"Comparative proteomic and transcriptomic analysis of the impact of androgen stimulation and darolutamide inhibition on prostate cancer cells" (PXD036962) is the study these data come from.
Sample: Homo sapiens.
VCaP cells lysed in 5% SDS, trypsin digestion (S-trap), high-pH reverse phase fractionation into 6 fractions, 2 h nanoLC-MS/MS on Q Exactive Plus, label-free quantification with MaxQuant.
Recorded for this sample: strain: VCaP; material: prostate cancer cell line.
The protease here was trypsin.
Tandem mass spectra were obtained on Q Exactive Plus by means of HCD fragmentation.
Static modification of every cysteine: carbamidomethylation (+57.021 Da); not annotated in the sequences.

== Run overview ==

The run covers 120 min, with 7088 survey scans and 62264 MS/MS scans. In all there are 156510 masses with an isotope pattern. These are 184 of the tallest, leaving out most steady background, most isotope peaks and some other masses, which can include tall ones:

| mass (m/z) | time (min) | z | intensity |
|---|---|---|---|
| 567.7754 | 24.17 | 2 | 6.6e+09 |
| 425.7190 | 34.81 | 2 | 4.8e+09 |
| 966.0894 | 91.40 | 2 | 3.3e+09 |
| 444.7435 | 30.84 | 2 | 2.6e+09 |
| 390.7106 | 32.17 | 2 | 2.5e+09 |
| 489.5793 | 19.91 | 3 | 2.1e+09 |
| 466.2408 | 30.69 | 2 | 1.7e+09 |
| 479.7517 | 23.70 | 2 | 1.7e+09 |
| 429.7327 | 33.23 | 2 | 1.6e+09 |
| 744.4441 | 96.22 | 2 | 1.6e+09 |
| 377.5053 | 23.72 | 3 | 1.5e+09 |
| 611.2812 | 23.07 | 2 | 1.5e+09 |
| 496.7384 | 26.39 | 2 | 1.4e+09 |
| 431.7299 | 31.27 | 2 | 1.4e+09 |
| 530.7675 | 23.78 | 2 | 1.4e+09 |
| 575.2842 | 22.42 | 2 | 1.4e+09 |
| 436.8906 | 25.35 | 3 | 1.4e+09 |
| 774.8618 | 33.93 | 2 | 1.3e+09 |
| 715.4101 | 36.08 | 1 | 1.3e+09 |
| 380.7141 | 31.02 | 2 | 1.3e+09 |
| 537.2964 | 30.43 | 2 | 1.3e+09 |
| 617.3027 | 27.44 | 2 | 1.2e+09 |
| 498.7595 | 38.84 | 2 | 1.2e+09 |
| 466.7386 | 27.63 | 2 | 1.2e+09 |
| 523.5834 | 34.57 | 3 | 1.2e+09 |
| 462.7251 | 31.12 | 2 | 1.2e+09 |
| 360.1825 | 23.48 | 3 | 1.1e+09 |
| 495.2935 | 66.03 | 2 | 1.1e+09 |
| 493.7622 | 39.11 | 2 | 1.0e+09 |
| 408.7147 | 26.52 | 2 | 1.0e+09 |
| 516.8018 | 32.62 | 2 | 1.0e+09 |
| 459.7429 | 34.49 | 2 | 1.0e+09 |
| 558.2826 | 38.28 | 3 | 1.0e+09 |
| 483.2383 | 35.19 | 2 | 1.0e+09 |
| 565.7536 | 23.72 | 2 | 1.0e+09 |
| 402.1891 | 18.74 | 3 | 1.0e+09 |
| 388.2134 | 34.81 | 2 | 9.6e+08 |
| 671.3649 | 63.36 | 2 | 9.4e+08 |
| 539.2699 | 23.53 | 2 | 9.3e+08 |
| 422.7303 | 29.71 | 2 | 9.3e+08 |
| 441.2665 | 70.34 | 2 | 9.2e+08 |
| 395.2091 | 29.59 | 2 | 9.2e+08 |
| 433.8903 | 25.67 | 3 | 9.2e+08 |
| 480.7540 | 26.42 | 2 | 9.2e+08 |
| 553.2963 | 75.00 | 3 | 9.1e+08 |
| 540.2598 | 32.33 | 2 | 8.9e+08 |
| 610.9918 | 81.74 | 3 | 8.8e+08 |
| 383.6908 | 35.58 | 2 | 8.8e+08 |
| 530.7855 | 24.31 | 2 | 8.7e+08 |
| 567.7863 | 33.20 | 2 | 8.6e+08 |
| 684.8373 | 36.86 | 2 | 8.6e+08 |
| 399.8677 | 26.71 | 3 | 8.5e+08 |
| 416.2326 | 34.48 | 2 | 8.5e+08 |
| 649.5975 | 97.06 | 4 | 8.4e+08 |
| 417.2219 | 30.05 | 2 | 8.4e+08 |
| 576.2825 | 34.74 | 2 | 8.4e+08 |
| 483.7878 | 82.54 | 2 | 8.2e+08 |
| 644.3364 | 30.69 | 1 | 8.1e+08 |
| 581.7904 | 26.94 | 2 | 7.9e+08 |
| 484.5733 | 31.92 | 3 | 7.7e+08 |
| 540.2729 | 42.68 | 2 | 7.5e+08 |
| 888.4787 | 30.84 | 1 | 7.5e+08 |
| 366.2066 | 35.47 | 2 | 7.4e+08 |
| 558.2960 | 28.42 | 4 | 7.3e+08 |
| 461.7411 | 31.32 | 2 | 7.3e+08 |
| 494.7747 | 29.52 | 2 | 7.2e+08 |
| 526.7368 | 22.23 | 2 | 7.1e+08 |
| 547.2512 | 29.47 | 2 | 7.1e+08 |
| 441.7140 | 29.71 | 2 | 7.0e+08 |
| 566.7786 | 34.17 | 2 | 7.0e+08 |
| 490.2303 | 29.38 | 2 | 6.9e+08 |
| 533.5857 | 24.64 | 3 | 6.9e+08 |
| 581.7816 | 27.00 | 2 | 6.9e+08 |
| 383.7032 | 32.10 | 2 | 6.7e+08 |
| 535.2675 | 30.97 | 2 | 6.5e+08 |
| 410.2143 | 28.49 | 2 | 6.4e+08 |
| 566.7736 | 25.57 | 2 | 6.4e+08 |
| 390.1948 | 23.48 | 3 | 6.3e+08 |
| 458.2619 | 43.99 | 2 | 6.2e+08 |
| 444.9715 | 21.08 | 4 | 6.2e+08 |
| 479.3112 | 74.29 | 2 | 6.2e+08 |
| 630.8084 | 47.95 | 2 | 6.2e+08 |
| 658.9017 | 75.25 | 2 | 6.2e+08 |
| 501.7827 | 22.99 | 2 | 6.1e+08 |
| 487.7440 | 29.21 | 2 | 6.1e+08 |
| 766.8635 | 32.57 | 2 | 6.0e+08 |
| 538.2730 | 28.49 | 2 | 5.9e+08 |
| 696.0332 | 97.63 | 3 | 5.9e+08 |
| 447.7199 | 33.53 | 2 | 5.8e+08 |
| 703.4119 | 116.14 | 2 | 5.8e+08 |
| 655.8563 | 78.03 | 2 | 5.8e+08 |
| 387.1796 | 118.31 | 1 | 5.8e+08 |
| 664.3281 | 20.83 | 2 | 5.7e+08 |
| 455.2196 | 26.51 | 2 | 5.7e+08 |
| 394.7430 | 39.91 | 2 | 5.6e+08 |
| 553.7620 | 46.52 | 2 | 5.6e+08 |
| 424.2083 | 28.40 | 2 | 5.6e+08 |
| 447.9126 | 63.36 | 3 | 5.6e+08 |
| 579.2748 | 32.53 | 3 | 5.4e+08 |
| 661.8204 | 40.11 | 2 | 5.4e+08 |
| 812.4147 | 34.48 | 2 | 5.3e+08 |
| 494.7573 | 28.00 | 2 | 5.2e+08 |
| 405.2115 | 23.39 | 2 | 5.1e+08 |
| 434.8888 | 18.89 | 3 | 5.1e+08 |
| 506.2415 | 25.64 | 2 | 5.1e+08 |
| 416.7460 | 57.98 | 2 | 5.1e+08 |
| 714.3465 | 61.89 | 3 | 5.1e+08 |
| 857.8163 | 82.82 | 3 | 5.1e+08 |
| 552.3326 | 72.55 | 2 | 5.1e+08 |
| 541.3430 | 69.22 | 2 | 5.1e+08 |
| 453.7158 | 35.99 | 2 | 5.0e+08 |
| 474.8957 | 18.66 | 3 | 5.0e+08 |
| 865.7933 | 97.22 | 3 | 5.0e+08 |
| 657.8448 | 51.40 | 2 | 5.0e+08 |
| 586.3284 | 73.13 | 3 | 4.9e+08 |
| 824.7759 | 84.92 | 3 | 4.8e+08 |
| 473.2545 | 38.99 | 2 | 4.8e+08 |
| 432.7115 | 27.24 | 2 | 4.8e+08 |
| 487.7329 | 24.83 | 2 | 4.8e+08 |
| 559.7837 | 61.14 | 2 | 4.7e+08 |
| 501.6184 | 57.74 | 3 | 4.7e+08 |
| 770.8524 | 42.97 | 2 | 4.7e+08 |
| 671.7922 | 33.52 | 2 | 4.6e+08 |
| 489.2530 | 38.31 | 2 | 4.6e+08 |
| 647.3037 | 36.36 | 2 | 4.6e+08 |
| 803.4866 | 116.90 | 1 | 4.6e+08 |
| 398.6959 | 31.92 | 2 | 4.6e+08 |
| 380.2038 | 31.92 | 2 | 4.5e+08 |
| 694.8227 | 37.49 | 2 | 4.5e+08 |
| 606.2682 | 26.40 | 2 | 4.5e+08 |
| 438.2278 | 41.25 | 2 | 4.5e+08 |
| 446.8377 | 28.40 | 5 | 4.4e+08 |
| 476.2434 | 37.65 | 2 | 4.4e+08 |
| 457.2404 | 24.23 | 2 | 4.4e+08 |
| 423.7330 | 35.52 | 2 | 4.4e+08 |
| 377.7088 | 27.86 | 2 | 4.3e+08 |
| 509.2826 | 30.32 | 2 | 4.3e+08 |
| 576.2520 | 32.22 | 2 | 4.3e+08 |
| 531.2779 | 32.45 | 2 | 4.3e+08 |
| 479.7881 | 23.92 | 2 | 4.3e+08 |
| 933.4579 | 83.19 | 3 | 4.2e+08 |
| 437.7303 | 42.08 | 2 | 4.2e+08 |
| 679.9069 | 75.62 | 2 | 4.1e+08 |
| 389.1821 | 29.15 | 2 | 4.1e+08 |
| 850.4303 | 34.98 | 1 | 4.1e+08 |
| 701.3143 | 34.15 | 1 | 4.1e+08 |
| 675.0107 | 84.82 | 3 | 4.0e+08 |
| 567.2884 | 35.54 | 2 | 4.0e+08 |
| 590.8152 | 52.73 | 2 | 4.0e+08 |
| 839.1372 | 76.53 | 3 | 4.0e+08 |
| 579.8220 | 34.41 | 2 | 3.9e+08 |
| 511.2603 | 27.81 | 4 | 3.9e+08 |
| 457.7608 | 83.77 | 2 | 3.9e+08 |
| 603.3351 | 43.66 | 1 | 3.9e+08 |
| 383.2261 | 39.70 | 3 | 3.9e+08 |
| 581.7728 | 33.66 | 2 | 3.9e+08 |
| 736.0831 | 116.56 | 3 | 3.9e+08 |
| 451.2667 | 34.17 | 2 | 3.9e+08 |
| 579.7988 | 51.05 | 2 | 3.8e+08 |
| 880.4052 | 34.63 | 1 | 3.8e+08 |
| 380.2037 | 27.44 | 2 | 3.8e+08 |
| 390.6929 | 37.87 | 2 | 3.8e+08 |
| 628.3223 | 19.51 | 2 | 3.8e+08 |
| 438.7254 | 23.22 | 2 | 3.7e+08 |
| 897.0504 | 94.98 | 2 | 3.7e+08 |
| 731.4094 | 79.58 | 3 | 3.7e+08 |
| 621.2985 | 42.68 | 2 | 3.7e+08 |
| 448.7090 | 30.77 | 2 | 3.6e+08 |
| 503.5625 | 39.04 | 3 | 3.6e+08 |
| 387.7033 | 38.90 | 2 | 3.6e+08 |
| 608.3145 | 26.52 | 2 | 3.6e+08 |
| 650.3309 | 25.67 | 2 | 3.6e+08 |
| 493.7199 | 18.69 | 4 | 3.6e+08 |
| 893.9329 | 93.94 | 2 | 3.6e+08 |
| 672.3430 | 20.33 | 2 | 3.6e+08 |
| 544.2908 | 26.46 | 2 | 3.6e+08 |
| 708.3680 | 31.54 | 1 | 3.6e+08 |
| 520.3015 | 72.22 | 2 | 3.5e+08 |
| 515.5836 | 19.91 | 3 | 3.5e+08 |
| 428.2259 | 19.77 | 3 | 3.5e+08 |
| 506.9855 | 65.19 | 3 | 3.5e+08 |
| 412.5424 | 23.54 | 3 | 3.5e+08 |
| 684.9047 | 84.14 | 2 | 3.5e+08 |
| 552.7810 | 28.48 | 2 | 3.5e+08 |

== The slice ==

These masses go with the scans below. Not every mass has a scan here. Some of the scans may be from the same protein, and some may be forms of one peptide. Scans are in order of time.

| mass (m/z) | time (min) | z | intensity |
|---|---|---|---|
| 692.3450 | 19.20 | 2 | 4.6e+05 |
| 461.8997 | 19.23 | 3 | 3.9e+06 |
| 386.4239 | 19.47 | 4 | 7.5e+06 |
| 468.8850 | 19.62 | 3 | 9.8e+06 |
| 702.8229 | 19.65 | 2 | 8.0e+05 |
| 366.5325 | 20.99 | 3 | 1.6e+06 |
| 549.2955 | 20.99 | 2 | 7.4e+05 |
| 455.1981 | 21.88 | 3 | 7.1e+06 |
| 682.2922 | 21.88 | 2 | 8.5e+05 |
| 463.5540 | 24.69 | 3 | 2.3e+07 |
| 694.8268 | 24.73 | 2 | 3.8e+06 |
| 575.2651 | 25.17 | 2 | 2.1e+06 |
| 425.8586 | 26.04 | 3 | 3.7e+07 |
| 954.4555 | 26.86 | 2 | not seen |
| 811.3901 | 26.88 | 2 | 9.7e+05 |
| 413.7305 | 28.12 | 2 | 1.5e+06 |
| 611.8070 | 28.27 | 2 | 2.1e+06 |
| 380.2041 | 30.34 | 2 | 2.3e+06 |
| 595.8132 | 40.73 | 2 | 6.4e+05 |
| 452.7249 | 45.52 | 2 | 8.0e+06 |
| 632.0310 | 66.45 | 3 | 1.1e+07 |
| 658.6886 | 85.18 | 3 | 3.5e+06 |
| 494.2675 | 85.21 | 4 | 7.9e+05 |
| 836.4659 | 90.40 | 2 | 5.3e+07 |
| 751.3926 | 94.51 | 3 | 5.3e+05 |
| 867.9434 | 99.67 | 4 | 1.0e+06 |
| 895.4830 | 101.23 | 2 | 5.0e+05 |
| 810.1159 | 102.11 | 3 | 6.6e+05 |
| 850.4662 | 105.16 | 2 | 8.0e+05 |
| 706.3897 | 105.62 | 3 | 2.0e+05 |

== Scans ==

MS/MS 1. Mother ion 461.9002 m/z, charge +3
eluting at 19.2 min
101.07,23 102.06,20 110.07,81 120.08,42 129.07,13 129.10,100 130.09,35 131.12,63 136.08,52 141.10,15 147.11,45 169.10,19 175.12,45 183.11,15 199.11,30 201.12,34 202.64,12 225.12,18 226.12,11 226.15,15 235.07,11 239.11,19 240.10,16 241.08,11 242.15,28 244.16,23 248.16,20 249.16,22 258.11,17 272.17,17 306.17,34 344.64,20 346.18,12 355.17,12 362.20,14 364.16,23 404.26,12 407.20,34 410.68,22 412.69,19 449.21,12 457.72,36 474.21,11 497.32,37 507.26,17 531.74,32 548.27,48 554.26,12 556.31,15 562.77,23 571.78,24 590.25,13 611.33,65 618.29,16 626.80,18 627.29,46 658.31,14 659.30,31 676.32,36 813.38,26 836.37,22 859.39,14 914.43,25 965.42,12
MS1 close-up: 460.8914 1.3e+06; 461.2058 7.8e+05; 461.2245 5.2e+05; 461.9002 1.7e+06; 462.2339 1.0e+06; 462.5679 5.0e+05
Fragment ions: Imm-Q 101.07 | Imm-E 102.06 | Imm-H 110.07 | y1-18 129.10 | y1-17 130.09 | y1 147.11 | b2-17 225.12 | b2 242.15 | y2 248.16 | y3 362.20 | y7^2 407.20 | y8-17^2 449.21 | y8^2 457.72 | y9^2 507.26 | y5 548.27 | y10-18^2 562.77 | y10^2 571.78 | y11-18^2 626.80 | y11-17^2 627.29 | y6-18 658.31 | y6-17 659.30 | y6 676.32 | y7 813.38 | y8 914.43
Peptide: LQEVTHQGENTK, almost certain, 99%
Protein: Vacuolar protein sorting-associated protein 8 homolog (VPS8, Q8N3P4)

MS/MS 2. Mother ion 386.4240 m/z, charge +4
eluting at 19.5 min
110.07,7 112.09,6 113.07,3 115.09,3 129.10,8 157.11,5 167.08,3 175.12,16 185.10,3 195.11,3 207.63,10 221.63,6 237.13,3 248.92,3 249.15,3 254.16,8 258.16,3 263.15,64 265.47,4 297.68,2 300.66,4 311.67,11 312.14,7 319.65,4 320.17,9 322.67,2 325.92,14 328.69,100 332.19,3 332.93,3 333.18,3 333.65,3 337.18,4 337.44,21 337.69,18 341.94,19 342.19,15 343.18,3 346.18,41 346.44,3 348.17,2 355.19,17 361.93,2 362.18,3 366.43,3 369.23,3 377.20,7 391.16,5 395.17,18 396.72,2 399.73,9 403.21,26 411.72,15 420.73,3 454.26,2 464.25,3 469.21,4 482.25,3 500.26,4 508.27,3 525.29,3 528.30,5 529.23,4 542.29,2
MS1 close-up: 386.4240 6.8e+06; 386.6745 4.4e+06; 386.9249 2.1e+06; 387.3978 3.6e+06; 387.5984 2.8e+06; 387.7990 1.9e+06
Fragment ions: -
Peptide: unassigned

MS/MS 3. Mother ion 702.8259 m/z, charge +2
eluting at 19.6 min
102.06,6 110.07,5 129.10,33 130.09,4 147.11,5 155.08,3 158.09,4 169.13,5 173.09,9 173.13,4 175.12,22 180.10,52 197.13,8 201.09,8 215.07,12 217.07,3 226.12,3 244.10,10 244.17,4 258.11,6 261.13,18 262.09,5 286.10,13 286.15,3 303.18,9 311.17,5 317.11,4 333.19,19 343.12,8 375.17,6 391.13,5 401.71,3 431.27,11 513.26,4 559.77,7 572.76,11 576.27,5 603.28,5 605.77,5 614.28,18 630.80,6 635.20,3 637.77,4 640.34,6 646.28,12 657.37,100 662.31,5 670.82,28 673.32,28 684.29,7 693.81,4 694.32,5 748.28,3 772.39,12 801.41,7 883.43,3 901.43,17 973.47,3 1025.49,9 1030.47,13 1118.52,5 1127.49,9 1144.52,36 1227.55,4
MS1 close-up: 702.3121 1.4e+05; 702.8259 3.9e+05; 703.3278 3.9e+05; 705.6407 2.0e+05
Fragment ions: Imm-E 102.06 | y1-17 158.09 | y1 175.12 | b2-64 197.13 | b2 261.13 | M[Oxidation]N internal 262.09 | y2-17 286.15 | y2 303.18 | b3-64 311.17 | b3 375.17 | M[Oxidation]NE internal 391.13 | y3 431.27 | y9^2 572.76 | y10-64^2 614.28 | y10-17^2 637.77 | y5-17 640.34 | y10^2 646.28 | y5 657.37 | parent-64^2 670.82 | parent-18^2 693.81 | parent-18^2 isotope 694.32 | b6 748.28 | y6 772.39 | y7-18 883.43 | y7 901.43 | y8 1030.47 | y9-17 1127.49 | y9 1144.52
Peptide: IM[Oxidation]NEEDPEKQR, almost certain, 99%
Protein: PAT complex subunit CCDC47 (CCDC47, Q96A33)

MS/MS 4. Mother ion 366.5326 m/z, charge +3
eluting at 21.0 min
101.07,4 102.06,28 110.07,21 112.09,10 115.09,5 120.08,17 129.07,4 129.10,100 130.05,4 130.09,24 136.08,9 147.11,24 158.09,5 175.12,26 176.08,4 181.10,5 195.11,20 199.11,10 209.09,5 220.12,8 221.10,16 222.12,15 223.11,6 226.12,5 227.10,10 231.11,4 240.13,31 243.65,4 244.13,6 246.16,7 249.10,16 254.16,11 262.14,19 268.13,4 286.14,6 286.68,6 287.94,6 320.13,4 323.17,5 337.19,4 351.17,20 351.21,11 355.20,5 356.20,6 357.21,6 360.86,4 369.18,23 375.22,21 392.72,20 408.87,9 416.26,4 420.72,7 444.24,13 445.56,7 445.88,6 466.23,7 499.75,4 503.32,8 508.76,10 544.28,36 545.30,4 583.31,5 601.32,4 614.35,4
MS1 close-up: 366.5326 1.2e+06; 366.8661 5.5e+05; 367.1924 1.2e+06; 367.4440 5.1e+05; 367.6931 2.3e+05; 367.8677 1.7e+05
Fragment ions: Imm-Q 101.07 | Imm-E 102.06 | y1-18 129.10 | y1-17 130.09 | y1 147.11 | b2-18 222.12 | b2-17 223.11 | b2 240.13 | y4-17^2 243.65 | EPK-18 internal 337.19 | b3-18 351.17 | EPK internal 355.20 | y6-18^2 356.20 | y3-18 357.21 | parent-17^3 360.86 | b3 369.18 | y3 375.22 | y7-18^2 420.72 | y4 503.32
Peptide: [Gln->pyro-Glu]-QKEEPKEVK, highly likely, 95%
Protein: Neutrophil cytosol factor 2 (NCF2, P19878)

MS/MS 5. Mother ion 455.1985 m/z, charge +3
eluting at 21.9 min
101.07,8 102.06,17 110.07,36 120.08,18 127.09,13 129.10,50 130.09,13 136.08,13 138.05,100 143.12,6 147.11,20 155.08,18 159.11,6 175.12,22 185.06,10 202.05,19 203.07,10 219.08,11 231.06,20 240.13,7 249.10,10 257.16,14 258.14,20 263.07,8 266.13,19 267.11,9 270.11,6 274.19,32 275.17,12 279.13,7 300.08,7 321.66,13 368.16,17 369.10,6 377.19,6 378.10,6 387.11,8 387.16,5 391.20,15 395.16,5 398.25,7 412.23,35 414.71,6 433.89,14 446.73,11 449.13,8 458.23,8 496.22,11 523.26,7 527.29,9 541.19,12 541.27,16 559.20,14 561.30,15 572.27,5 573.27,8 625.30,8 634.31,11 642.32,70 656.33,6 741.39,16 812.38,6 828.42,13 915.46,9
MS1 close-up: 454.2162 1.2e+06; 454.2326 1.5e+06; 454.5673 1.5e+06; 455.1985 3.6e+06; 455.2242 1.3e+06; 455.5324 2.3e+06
Fragment ions: Imm-Q 101.07 | Imm-E 102.06 | Imm-H 110.07 | y1-18 129.10 | y1-17 130.09 | y1 147.11 | b2-64 155.08 | b2 219.08 | y2-18 257.16 | y2-17 258.14 | b3-64 270.11 | y5^2 321.66 | TEH internal 368.16 | M[Oxidation]DD internal 378.10 | EHQ internal 395.16 | y3 412.23 | y7^2 414.71 | b4 449.13 | y8^2 458.23 | TEHQ internal 496.22 | y4-18 523.26 | y4 541.27 | b6-64 559.20 | y5-17 625.30 | y5 642.32 | y6 741.39 | y7 828.42 | y8 915.46
Peptide: AM[Oxidation]DDSSVTEHQK, almost certain, 99%
Protein: Carnitine O-acetyltransferase (CRAT, P43155)
Apparently also in the isolation window: RIQEEM[Oxidation]EKER, 3+, precursor 455.23. Ions: y1 175.12 | b3 398.25 | b4 527.29 | y4 561.30 | b5 656.33

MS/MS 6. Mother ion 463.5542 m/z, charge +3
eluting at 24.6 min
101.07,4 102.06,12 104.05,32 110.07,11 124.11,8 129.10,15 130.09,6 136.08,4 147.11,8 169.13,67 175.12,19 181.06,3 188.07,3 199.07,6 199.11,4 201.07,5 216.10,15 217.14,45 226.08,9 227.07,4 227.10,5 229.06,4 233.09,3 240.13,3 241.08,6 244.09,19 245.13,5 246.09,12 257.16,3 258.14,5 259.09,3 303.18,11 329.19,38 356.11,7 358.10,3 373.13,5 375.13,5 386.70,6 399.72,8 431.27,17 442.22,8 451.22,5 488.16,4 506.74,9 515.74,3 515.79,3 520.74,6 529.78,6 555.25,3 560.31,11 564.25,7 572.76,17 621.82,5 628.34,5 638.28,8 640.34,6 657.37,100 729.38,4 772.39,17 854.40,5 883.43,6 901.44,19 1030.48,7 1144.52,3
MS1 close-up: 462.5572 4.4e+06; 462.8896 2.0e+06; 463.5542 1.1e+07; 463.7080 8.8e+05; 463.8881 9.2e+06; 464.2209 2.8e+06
Against scan 3, this peptide measures about 16.00 Da lighter. Recurring here: that scan's y2, y3, y5, y6, y7, y8, y9 and y9^2. Moved by the same mass, divided by the ion's charge: scan 3's b2 to 245.13, y10^2 to 638.28.
Fragment ions: Imm-Q 101.07 | Imm-E 102.06 | Imm-M 104.05 | y1 175.12 | PE-28 internal 199.11 | NE-28 internal 216.10 | a2 217.14 | NE-18 internal 226.08 | PE internal 227.10 | EK-18 internal 240.13 | NE internal 244.09 | b2 245.13 | MN internal 246.09 | KQ internal 257.16 | EK internal 258.14 | y2 303.18 | y5^2 329.19 | NEE internal 373.13 | MNE internal 375.13 | y6^2 386.70 | y3 431.27 | y7-18^2 442.22 | y7^2 451.22 | NEED internal 488.16 | y8-18^2 506.74 | y8^2 515.74 | y4 560.31 | y9-17^2 564.25 | y9^2 572.76 | y10^2 638.28 | y5-17 640.34 | y5 657.37 | y6 772.39 | y7-18 883.43 | y7 901.44 | y8 1030.48 | y9 1144.52
Peptide: IMNEEDPEKQR, almost certain, 99%
Protein: PAT complex subunit CCDC47 (CCDC47, Q96A33)

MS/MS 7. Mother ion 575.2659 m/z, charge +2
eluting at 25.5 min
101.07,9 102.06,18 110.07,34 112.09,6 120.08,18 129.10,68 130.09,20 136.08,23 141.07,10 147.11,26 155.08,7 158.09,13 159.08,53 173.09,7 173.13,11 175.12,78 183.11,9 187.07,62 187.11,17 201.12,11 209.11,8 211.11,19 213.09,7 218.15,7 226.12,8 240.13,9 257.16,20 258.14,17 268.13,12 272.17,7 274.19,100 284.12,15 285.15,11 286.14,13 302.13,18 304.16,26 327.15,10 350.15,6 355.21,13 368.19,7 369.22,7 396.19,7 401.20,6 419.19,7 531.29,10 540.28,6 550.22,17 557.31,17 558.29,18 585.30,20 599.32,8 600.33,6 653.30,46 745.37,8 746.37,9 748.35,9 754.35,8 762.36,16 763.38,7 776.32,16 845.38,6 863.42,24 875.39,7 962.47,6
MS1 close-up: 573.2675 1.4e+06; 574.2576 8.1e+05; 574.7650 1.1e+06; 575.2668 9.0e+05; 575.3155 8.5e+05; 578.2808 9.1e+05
Fragment ions: Imm-Q 101.07 | Imm-E 102.06 | Imm-H 110.07 | Imm-R-17 112.09 | y1-17 158.09 | y1 175.12 | a2 183.11 | b2 211.11 | a3 240.13 | b3 268.13 | y2 304.16 | y5^2 327.15 | PHD internal 350.15 | a4 368.19 | b4 396.19 | y3 419.19 | y5 653.30 | y6 754.35
Peptide: LD[Dehydrated]GQTPHDER, highly likely, 85%
Protein: SWI/SNF-related matrix-associated actin-dependent regulator of chromatin subfamily A member 5 (SMARCA5, O60264)

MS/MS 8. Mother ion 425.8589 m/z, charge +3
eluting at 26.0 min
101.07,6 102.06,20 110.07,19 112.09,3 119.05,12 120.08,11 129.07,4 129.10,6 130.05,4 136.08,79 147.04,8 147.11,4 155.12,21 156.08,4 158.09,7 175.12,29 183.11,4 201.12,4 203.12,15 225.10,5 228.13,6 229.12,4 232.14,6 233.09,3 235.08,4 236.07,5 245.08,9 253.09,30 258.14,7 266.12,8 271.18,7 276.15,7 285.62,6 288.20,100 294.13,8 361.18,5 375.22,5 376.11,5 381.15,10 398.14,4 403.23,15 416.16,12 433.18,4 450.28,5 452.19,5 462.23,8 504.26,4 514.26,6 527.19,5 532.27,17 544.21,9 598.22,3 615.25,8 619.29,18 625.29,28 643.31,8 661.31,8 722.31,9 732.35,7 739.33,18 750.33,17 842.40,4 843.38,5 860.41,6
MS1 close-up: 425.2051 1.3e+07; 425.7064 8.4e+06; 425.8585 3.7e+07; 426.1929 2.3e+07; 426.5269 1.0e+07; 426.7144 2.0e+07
Fragment ions: Imm-Q 101.07 | Imm-E 102.06 | Imm-H 110.07 | Imm-R-17 112.09 | Imm-Y 136.08 | y1-17 158.09 | y1 175.12 | DL-28 internal 201.12 | DH-28 internal 225.10 | DL internal 229.12 | ED internal 245.08 | DH internal 253.09 | HQ internal 266.12 | y2-17 271.18 | y2 288.20 | DHQ internal 381.15 | b3-18 398.14 | y3 403.23 | b3 416.16 | DHQA internal 452.19 | y4-18 514.26 | b4-17 527.19 | y4 532.27 | b4 544.21 | b5-17 598.22 | b5 615.25 | y5-18 643.31 | y5 661.31 | y6 732.35 | y7-18 842.40 | y7-17 843.38 | y7 860.41
Peptide: YDHQAEEDLR, almost certain, 99%
Protein: Calponin-3 (CNN3, Q15417)
Apparently also in the isolation window: INYTEGR, 2+, precursor 426.71. Ions: b2 228.13 | y2 232.14 | y3 361.18 | y4 462.23 | y5 625.29 | y6 739.33

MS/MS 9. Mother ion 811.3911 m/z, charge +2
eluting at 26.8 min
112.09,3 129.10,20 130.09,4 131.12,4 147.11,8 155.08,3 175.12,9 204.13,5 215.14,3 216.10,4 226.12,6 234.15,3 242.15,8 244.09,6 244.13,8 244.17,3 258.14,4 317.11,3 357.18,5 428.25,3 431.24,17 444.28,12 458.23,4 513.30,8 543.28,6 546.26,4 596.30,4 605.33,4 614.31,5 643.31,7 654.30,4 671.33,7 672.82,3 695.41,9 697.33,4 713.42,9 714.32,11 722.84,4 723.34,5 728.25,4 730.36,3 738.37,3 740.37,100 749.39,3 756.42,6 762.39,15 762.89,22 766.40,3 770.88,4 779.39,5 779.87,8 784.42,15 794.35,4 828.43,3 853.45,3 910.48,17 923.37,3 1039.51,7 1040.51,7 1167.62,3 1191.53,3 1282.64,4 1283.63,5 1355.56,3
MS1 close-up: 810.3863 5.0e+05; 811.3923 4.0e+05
Fragment ions: y1-18 129.10 | y1-17 130.09 | y1 147.11 | b2 215.14 | y2-17 244.13 | b4 458.23 | b9^2 543.28 | parent-64^2 779.39 | b7 828.43 | y7 923.37
Peptide: LTNELKEEQEM[Oxidation]NK, highly likely, 90%
Protein: BRCA1-associated protein (BRAP, Q7Z569)

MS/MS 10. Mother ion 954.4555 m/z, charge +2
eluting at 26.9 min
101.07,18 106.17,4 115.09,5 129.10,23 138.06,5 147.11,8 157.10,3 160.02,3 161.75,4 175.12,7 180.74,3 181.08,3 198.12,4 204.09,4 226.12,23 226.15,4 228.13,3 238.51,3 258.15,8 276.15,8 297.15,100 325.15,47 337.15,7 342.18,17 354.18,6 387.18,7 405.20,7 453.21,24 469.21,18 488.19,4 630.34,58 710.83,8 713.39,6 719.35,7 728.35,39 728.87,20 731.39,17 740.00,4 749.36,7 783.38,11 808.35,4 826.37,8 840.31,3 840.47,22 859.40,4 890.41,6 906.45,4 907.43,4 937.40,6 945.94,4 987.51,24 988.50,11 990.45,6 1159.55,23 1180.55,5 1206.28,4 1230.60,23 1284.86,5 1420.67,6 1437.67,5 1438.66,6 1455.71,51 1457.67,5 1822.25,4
Fragment ions: Imm-Q 101.07 | y1-18 129.10 | y1 147.11 | GV internal 157.10 | QP-28 internal 198.12 | QP internal 226.12 | PK internal 226.15 | VQ internal 228.13 | y2-18 258.15 | y2 276.15 | a4 297.15 | b4 325.15 | GGVQ internal 342.18 | QPQ internal 354.18 | y3-18 387.18 | y3 405.20 | b5 453.21 | PQAGD internal 469.21 | y5 630.34 | y6-18 713.39 | y14-18^2 719.35 | y14^2 728.35 | y6 731.39 | b8 749.36 | y15-18^2 783.38 | parent-17^2 945.94 | y9 987.51 | y11 1159.55 | y12 1230.60 | y14 1455.71
Peptide: [Gln->pyro-Glu]-QGGVQPQAGDGAQTPKEEK, almost certain, 99%
Protein: E3 ubiquitin-protein ligase TRIM56 (TRIM56, Q9BRZ2)

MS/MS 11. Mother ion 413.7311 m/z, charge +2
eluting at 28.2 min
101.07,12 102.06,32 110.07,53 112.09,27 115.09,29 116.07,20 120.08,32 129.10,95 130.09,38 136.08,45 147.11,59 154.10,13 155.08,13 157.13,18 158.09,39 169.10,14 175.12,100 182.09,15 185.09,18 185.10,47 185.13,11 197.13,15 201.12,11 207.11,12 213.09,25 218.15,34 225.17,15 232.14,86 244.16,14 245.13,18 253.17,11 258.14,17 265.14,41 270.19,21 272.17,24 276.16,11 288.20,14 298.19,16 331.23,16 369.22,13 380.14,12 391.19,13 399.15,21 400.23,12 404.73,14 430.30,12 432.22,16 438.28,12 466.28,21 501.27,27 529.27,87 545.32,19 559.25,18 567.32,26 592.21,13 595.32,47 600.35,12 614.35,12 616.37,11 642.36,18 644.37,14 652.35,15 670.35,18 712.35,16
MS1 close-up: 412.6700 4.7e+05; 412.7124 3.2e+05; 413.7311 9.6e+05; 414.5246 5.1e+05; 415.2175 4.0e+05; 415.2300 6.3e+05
Fragment ions: Imm-E 102.06 | Imm-R-17 112.09 | y1-17 158.09 | y1 175.12 | b1 185.10 | y2 232.14 | y5^2 265.14 | a2 270.19 | b2 298.19 | parent-18^2 404.73 | y4 432.22 | a4 438.28 | b4 466.28 | y5 529.27 | a5 567.32 | b5 595.32 | y6 642.36 | b6 652.35
Peptide: [Formyl]-RIPAEGR, highly likely, 85%
Protein: Glyoxylate reductase/hydroxypyruvate reductase (GRHPR, Q9UBQ7)

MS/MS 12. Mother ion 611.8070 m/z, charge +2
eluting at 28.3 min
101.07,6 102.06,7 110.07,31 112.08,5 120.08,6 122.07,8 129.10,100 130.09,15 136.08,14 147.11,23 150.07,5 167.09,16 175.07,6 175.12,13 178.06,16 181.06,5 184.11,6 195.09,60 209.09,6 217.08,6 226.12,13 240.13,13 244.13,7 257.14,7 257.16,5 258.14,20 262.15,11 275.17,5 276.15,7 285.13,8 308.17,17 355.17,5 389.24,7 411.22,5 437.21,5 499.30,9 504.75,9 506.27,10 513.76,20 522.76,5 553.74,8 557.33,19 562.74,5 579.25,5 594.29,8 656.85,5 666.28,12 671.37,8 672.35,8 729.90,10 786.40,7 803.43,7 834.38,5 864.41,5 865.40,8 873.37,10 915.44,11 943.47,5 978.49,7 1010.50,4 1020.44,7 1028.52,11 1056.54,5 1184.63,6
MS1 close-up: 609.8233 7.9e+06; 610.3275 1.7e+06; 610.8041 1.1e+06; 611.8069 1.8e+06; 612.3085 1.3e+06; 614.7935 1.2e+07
Fragment ions: a2 101.07 | Imm-E 102.06 | y1-18 129.10 | y1-17 130.09 | y1 147.11 | b3-17 240.13 | b3 257.16 | y2-18 258.14 | y2 276.15 | b6 557.33 | y5 666.28
Peptide: GAKKTAEM[Oxidation]NEK, highly likely, 90%
Protein: SWI/SNF-related matrix-associated actin-dependent regulator of chromatin subfamily A member 5 (SMARCA5, O60264)

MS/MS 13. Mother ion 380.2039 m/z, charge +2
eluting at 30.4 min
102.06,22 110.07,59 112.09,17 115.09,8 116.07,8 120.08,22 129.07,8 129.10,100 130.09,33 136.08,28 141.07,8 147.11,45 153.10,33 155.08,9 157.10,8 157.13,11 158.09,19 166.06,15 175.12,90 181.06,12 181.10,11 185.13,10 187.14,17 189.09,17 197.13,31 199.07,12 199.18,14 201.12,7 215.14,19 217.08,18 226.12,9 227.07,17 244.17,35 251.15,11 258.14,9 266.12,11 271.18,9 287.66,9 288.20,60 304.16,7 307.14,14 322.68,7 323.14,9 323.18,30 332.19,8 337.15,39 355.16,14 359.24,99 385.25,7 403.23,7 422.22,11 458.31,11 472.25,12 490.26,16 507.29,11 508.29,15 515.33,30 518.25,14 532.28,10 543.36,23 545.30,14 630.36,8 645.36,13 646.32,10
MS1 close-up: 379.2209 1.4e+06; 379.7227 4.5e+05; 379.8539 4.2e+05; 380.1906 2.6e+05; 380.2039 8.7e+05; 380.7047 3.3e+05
Fragment ions: a1 102.06 | Imm-R-17 112.09 | y1-17 158.09 | y1 175.12 | a2 217.08 | b2-18 227.07 | y2-17 271.18 | y2 288.20 | y3 359.24 | y4 458.31 | y5 515.33 | y6 630.36
Peptide: EDGVALR, almost certain, 99%
Protein: Isoform G- of Transcription factor 4 (TCF4, P15884-7) (or a close relative)

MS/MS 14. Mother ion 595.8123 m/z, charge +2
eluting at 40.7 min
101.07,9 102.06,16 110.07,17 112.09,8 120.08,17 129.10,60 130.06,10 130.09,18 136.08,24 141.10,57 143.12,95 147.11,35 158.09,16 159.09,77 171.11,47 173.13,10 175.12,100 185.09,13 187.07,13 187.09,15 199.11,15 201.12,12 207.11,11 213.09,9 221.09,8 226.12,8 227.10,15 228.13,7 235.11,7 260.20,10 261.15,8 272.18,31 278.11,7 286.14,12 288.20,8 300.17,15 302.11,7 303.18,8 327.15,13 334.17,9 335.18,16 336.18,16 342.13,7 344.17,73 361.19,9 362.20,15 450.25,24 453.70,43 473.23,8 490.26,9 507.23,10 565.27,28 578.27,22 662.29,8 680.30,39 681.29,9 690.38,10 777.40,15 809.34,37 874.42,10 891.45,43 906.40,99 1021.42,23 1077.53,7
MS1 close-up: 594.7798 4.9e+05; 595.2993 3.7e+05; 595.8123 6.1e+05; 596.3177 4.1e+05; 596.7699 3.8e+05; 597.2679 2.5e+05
Fragment ions: Imm-Q 101.07 | y1-18 129.10 | y1-17 130.09 | y1 147.11 | Imm-W 159.09 | y2 261.15 | a2 272.18 | b2 300.17 | y3 362.20 | y4-17 473.23 | y4 490.26 | y6 690.38 | y8-17 874.42 | y8 891.45 | y9 1077.53
Peptide: IWNSSLQTNK, almost certain, 99%
Protein: Carnitine O-acetyltransferase (CRAT, P43155)
Apparently also in the isolation window: AVDPEDDFQR, 2+, precursor 596.27. Ions: b2 171.11 | y1 175.12 | b3 286.14 | y2 303.18 | y3 450.25 | y4 565.27 | y5 680.30 | y6 809.34 | y7 906.40 | y8 1021.42

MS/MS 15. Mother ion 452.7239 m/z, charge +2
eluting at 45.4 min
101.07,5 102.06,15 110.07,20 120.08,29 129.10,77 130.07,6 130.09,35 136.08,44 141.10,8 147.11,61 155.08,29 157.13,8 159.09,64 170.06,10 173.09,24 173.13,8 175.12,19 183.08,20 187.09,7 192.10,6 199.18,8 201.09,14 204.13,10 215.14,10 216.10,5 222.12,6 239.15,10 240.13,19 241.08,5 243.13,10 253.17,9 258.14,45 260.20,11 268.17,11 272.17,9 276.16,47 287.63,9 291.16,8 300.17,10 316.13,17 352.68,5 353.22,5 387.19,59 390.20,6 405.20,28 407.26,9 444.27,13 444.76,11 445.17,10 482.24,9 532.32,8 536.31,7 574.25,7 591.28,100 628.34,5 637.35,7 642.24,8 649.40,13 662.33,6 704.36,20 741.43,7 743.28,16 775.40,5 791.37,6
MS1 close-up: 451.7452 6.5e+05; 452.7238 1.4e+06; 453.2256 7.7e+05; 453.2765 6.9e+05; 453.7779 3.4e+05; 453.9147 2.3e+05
Fragment ions: a1 102.06 | y1-18 129.10 | y1-17 130.09 | y1 147.11 | Imm-W 159.09 | a2 173.09 | b2-18 183.08 | b2 201.09 | y2-18 258.14 | IW-28 internal 272.17 | y2 276.16 | y4-17^2 287.63 | IW internal 300.17 | WE internal 316.13 | y5^2 352.68 | y3-18 387.19 | y3 405.20 | WEE internal 445.17 | b4-18 482.24 | y4-17 574.25 | y4 591.28 | y5 704.36 | y6 775.40
Peptide: EAIWEEK, almost certain, 99%
Protein: Adenylyltransferase and sulfurtransferase MOCS3 (MOCS3, O95396)

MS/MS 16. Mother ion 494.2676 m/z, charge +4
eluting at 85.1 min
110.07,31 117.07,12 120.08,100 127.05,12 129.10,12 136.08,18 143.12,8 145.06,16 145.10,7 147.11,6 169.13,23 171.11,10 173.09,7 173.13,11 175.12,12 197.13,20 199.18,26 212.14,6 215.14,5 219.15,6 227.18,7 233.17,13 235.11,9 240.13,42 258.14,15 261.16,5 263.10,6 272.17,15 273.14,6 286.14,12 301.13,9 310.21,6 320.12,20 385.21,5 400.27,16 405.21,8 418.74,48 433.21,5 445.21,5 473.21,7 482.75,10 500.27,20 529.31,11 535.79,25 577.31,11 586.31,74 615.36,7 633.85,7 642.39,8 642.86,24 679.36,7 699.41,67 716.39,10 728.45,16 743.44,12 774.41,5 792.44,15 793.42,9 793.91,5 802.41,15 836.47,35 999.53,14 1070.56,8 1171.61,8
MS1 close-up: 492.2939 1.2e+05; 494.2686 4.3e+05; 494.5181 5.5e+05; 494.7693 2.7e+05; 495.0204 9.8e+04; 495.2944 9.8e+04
Fragment ions: Imm-H 110.07 | a2 117.07 | Imm-F 120.08 | b2-18 127.05 | Imm-Y 136.08 | LG-28 internal 143.12 | b2 145.06 | TA-28 internal 145.10 | LG internal 171.11 | TA internal 173.09 | y1 175.12 | LT-18 internal 197.13 | LL-28 internal 199.18 | LT internal 215.14 | LL internal 227.18 | FL-28 internal 233.17 | AY internal 235.11 | b3-18 240.13 | b3 258.14 | FL internal 261.16 | DF internal 263.10 | y2 272.17 | YH-28 internal 273.14 | LGD internal 286.14 | YH internal 301.13 | GDF internal 320.12 | y3 400.27 | y7^2 418.74 | LGDF internal 433.21 | TAYH internal 473.21 | y8^2 500.27 | y4 529.31 | y9^2 535.79 | y10-18^2 577.31 | y10^2 586.31 | y11-18^2 633.85 | y5 642.39 | y11^2 642.86 | y6 699.41 | y12^2 716.39 | y14^2 802.41 | y7 836.47 | y8 999.53 | y9 1070.56 | y10 1171.61
Peptide: GSLLGDFLTAYHGLEKPR, almost certain, 99%
Protein: E3 ubiquitin-protein ligase TRIM56 (TRIM56, Q9BRZ2)

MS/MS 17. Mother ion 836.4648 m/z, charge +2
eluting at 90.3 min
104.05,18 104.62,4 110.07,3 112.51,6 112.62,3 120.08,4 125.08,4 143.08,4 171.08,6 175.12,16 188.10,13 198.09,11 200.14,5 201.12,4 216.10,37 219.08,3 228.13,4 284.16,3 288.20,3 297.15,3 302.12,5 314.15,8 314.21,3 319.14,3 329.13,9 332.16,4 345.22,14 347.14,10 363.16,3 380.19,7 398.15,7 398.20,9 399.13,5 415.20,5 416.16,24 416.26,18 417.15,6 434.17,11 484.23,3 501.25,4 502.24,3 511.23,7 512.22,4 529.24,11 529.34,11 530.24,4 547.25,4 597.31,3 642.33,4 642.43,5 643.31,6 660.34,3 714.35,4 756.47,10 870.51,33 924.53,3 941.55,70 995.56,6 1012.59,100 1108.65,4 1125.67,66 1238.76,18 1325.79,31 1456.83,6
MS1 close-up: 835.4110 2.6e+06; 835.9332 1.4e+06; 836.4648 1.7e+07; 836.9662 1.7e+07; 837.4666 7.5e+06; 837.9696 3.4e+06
Fragment ions: Imm-M 104.05 | AA internal 143.08 | y1 175.12 | a2 188.10 | b2-18 198.09 | NL-28 internal 200.14 | SL internal 201.12 | b2 216.10 | MS internal 219.08 | NL internal 228.13 | y2 288.20 | MSL-18 internal 314.15 | SLL internal 314.21 | a3 319.14 | b3-18 329.13 | MSL internal 332.16 | y3 345.22 | b3 347.14 | b4-18 416.16 | y4 416.26 | b4 434.17 | b5-18 529.24 | y5 529.34 | b5 547.25 | b6-18 642.33 | y6 642.43 | b6-17 643.31 | b6 660.34 | b7-17 714.35 | y7 756.47 | y8 870.51 | y9-17 924.53 | y9 941.55 | y10-17 995.56 | y10 1012.59 | y11-17 1108.65 | y11 1125.67 | y12 1238.76 | y13 1325.79 | y14 1456.83
Peptide: NTMSLLAANNLLAGLR, almost certain, 99%
Protein: Glyoxylate reductase/hydroxypyruvate reductase (GRHPR, Q9UBQ7)

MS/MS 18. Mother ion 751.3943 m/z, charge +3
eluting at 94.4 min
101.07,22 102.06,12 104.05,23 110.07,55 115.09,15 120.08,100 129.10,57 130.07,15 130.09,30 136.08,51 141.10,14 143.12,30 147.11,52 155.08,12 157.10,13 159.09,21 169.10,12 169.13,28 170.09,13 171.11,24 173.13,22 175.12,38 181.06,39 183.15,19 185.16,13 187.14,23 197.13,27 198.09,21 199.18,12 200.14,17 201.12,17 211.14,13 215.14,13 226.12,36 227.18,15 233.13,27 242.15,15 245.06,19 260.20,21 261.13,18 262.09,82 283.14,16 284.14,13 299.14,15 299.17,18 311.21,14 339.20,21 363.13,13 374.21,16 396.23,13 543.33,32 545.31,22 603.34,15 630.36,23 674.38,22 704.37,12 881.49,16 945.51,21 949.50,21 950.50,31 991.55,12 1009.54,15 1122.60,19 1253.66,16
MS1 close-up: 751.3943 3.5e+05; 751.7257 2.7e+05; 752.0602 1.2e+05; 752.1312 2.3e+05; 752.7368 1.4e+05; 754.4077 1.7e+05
Fragment ions: Imm-Q 101.07 | Imm-E 102.06 | Imm-M 104.05 | Imm-H 110.07 | y1-18 129.10 | y1-17 130.09 | y1 147.11 | Imm-W 159.09 | b2-64 198.09 | b2-17 245.06 | y2 260.20 | b2 262.09 | PQG internal 283.14 | b3-64 299.14 | QGL internal 299.17 | b3 363.13 | y4 543.33 | y5 630.36 | y16^2 945.51 | y8 1009.54 | y10 1253.66
Peptide: NM[Oxidation]TPQGLQIMIEHLSPWIK, highly likely, 90%
Protein: Maestro heat-like repeat-containing protein family member 1 (MROH1, Q8NDA8)

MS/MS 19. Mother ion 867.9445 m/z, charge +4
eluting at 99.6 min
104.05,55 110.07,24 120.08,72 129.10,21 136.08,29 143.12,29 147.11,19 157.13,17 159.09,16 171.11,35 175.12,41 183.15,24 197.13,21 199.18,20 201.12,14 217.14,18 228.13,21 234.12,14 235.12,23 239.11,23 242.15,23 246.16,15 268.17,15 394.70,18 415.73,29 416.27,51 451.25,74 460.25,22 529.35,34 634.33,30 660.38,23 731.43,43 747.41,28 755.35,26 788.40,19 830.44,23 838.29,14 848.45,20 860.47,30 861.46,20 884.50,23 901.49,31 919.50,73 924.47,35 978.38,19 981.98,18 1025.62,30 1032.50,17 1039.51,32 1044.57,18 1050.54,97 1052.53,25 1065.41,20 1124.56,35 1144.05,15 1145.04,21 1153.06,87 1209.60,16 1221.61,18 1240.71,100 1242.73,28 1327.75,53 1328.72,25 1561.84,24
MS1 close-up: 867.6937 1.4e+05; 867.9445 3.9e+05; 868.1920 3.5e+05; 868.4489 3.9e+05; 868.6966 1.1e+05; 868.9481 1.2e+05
Fragment ions: Imm-M 104.05 | Imm-H 110.07 | IG-28 internal 143.12 | IG internal 171.11 | y1 175.12 | PV internal 197.13 | IGG internal 228.13 | PH internal 235.12 | b2 239.11 | QL internal 242.15 | y2 246.16 | PVA internal 268.17 | b8-18^2 415.73 | y4 416.27 | b9-18^2 451.25 | b9^2 460.25 | y5 529.35 | b6 634.33 | y6 660.38 | y7 731.43 | b7 747.41 | b8-18 830.44 | b8 848.45 | y8 860.47 | b9-18 901.49 | b9 919.50 | y18^2 924.47 | y19^2 981.98 | y20^2 1039.51 | y10 1044.57 | b10 1050.54 | y22^2 1124.56 | y23-18^2 1144.05 | y23^2 1153.06 | y24^2 1209.60 | y12 1240.71 | y13 1327.75 | y15 1561.84
Peptide: THGPQLLTAMIGGLDDGDNPHSPVALEAMLGLAR via the M+1 peak, almost certain, 99%
Protein: Maestro heat-like repeat-containing protein family member 1 (MROH1, Q8NDA8)

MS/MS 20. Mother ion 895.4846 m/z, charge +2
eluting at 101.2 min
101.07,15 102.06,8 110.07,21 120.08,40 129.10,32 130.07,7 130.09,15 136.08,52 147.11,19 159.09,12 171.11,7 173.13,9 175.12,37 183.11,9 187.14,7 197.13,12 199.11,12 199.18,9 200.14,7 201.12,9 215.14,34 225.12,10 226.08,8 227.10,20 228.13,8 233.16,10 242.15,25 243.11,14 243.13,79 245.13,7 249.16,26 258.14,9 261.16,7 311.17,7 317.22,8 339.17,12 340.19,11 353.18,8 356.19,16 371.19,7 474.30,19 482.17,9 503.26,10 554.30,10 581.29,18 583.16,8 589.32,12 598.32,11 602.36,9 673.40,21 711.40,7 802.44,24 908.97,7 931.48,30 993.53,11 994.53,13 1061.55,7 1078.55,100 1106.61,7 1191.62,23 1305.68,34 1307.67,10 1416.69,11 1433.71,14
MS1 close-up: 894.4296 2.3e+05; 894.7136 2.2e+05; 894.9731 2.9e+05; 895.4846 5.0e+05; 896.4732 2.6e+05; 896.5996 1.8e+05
Fragment ions: -
Peptide: unassigned

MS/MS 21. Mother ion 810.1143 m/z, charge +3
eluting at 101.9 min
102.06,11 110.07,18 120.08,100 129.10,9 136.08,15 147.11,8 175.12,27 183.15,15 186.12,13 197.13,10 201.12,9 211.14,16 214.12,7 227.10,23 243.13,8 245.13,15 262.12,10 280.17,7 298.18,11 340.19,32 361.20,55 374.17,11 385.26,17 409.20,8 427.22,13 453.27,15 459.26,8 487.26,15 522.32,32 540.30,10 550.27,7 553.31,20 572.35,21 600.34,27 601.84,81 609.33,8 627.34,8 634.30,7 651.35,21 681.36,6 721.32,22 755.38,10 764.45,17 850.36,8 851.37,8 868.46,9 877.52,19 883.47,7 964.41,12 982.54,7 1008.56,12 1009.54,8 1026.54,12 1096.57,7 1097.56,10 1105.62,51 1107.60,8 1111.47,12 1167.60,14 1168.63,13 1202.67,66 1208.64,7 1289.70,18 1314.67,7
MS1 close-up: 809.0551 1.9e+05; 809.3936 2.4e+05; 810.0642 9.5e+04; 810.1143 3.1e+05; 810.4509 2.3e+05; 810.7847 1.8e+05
Fragment ions: Imm-E 102.06 | Imm-H 110.07 | Imm-F 120.08 | y1 175.12 | LP-28 internal 183.15 | LS internal 201.12 | LP internal 211.14 | PE internal 227.10 | EL internal 243.13 | b2 245.13 | PLS-18 internal 280.17 | PLS internal 298.18 | PEL internal 340.19 | b3 374.17 | y3 385.26 | PLSE internal 427.22 | PELL internal 453.27 | a4 459.26 | b4 487.26 | y4 522.32 | PLSEL internal 540.30 | y9^2 553.31 | a5 572.35 | b5 600.34 | y10^2 601.84 | PLSELS internal 627.34 | y5 651.35 | PPMLIE internal 681.36 | y6 764.45 | y7 877.52 | y8 1008.56 | b9 1026.54 | y9 1105.62 | y10 1202.67 | b11-18 1208.64 | y11 1289.70
Peptide: FPELLPLSELSPPMLIEHPLR, almost certain, 99%
Protein: E3 ubiquitin-protein ligase UBR2 (UBR2, Q8IWV8)

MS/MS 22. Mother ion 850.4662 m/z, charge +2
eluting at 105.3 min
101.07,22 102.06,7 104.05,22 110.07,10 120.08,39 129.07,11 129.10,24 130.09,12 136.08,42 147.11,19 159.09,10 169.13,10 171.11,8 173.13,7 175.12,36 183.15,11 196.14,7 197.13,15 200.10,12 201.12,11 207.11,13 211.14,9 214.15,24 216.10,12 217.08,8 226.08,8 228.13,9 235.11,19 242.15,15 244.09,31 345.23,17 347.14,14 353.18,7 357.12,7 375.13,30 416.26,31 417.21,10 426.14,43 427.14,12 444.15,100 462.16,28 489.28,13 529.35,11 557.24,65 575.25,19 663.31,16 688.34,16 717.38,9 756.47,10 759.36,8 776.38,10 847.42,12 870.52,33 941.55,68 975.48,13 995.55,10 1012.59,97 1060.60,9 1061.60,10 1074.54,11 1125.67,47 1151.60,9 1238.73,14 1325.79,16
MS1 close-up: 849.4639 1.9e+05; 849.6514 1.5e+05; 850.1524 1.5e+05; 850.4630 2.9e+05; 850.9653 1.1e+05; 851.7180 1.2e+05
Relative to scan 17, this peptide measures about 28.00 Da heavier. The peaks in common include scan 17's y4, y5, y7, y8, y9, y10, y11 and y13. Moved by the same mass: that scan's b2 to 244.09, b3 to 375.13, b4 to 462.16, b5 to 575.25, b6 to 688.34.
Fragment ions: AG-28 internal 101.07 | Imm-M 104.05 | AG internal 129.07 | GL internal 171.11 | SL-28 internal 173.13 | y1 175.12 | SL internal 201.12 | a2 216.10 | b2-18 226.08 | NL internal 228.13 | LAG internal 242.15 | b2 244.09 | y3 345.23 | a3 347.14 | b3-18 357.12 | b3 375.13 | y4 416.26 | b4-18 444.15 | b4 462.16 | y5 529.35 | b5-18 557.24 | b5 575.25 | b6 688.34 | y7 756.47 | b7 759.36 | y8 870.52 | y9 941.55 | y10-17 995.55 | y10 1012.59 | y11 1125.67 | y13 1325.79
Peptide: [Formyl]-NTMSLLAANNLLAGLR, highly likely, 90%
Protein: Glyoxylate reductase/hydroxypyruvate reductase (GRHPR, Q9UBQ7)

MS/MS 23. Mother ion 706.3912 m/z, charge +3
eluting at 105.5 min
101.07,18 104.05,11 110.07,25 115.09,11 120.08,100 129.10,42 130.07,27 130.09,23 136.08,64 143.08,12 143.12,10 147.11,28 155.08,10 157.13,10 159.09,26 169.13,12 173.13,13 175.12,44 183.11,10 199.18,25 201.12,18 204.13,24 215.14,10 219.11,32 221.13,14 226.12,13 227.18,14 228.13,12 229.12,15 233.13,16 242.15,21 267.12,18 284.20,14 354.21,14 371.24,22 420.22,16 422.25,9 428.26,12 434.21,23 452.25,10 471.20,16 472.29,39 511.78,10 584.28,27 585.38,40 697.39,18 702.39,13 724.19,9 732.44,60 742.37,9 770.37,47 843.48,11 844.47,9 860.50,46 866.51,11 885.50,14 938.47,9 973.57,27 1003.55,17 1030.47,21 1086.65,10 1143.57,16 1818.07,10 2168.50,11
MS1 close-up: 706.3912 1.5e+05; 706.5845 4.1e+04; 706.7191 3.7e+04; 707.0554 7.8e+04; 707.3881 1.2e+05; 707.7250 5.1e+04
Fragment ions: Imm-Q 101.07 | Imm-M 104.05 | Imm-H 110.07 | Imm-F 120.08 | Imm-Y 136.08 | Imm-W 159.09 | y1 175.12 | LL-28 internal 199.18 | LT internal 215.14 | LL internal 227.18 | y4-17^2 228.13 | LQ internal 242.15 | y3-17 354.21 | y3 371.24 | b7^2 434.21 | b4 471.20 | y4 472.29 | b5 584.28 | y5 585.38 | y6 732.44 | a6 742.37 | b6 770.37 | y7-17 843.48 | y7 860.50 | y8 973.57 | b8 1030.47 | b9 1143.57
Peptide: M[Oxidation]SHVLWPYLLQFLTPVR via the M+1 peak, almost certain, 98%
Protein: Maestro heat-like repeat-containing protein family member 1 (MROH1, Q8NDA8)

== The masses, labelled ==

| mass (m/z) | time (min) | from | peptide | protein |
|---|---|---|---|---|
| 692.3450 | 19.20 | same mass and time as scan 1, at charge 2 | LQEVTHQGENTK | VPS8 |
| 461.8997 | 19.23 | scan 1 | LQEVTHQGENTK | VPS8 |
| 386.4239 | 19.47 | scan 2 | not assigned | - |
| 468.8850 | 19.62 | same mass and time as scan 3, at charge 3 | IM[Oxidation]NEEDPEKQR | CCDC47 |
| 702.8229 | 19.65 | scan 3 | IM[Oxidation]NEEDPEKQR | CCDC47 |
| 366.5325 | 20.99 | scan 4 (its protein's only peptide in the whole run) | [Gln->pyro-Glu]-QKEEPKEVK | NCF2 (rests on one peptide) |
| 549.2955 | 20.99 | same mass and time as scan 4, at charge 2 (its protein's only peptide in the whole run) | [Gln->pyro-Glu]-QKEEPKEVK | NCF2 (rests on one peptide) |
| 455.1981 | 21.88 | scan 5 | AM[Oxidation]DDSSVTEHQK | CRAT |
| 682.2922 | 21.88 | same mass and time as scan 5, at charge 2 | AM[Oxidation]DDSSVTEHQK | CRAT |
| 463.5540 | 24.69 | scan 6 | IMNEEDPEKQR | CCDC47 |
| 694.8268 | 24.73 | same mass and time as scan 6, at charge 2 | IMNEEDPEKQR | CCDC47 |
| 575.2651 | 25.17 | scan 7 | LD[Dehydrated]GQTPHDER | SMARCA5 |
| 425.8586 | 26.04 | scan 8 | YDHQAEEDLR | CNN3 |
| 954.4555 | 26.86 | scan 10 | [Gln->pyro-Glu]-QGGVQPQAGDGAQTPKEEK | TRIM56 |
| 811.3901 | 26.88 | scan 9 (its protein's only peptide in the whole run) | LTNELKEEQEM[Oxidation]NK | BRAP (rests on one peptide) |
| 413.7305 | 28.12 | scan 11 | [Formyl]-RIPAEGR | GRHPR |
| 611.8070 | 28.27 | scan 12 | GAKKTAEM[Oxidation]NEK | SMARCA5 |
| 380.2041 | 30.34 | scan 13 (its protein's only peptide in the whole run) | EDGVALR | TCF4 (or a close relative) (rests on one peptide) |
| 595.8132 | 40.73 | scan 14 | IWNSSLQTNK | CRAT |
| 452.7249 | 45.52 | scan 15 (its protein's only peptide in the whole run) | EAIWEEK | MOCS3 (rests on one peptide) |
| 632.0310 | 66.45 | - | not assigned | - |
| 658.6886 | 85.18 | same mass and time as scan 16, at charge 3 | GSLLGDFLTAYHGLEKPR | TRIM56 |
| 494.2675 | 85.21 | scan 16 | GSLLGDFLTAYHGLEKPR | TRIM56 |
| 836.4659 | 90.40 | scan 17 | NTMSLLAANNLLAGLR | GRHPR |
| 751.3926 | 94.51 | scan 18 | NM[Oxidation]TPQGLQIMIEHLSPWIK | MROH1 |
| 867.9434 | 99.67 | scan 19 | THGPQLLTAMIGGLDDGDNPHSPVALEAMLGLAR via the M+1 peak | MROH1 |
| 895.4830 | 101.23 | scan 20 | not assigned | - |
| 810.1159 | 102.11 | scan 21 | FPELLPLSELSPPMLIEHPLR | UBR2 |
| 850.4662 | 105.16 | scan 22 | [Formyl]-NTMSLLAANNLLAGLR | GRHPR |
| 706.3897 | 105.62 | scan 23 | M[Oxidation]SHVLWPYLLQFLTPVR via the M+1 peak | MROH1 |

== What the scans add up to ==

- Scans 5 and 14: 2 peptides of Carnitine O-acetyltransferase (CRAT, P43155). These scans cover residues 236-245 and 481-492 of its 626 residues.
- Scans 7 and 12: 2 peptides of SWI/SNF-related matrix-associated actin-dependent regulator of chromatin subfamily A member 5 (SMARCA5, O60264). These scans cover residues 529-538 and 681-691 of its 1052 residues.
- Scans 10 and 16: 2 peptides of E3 ubiquitin-protein ligase TRIM56 (TRIM56, Q9BRZ2). These scans cover residues 405-423 and 709-726 of its 755 residues.
- Scans 11, 17 and 22: 2 peptides of Glyoxylate reductase/hydroxypyruvate reductase (GRHPR, Q9UBQ7). These scans cover residues 14-20 and 303-318 of its 328 residues.
- Scans 18, 19 and 23: 3 peptides of Maestro heat-like repeat-containing protein family member 1 (MROH1, Q8NDA8). These scans cover residues 480-496, 911-929 and 1400-1433 of its 1641 residues.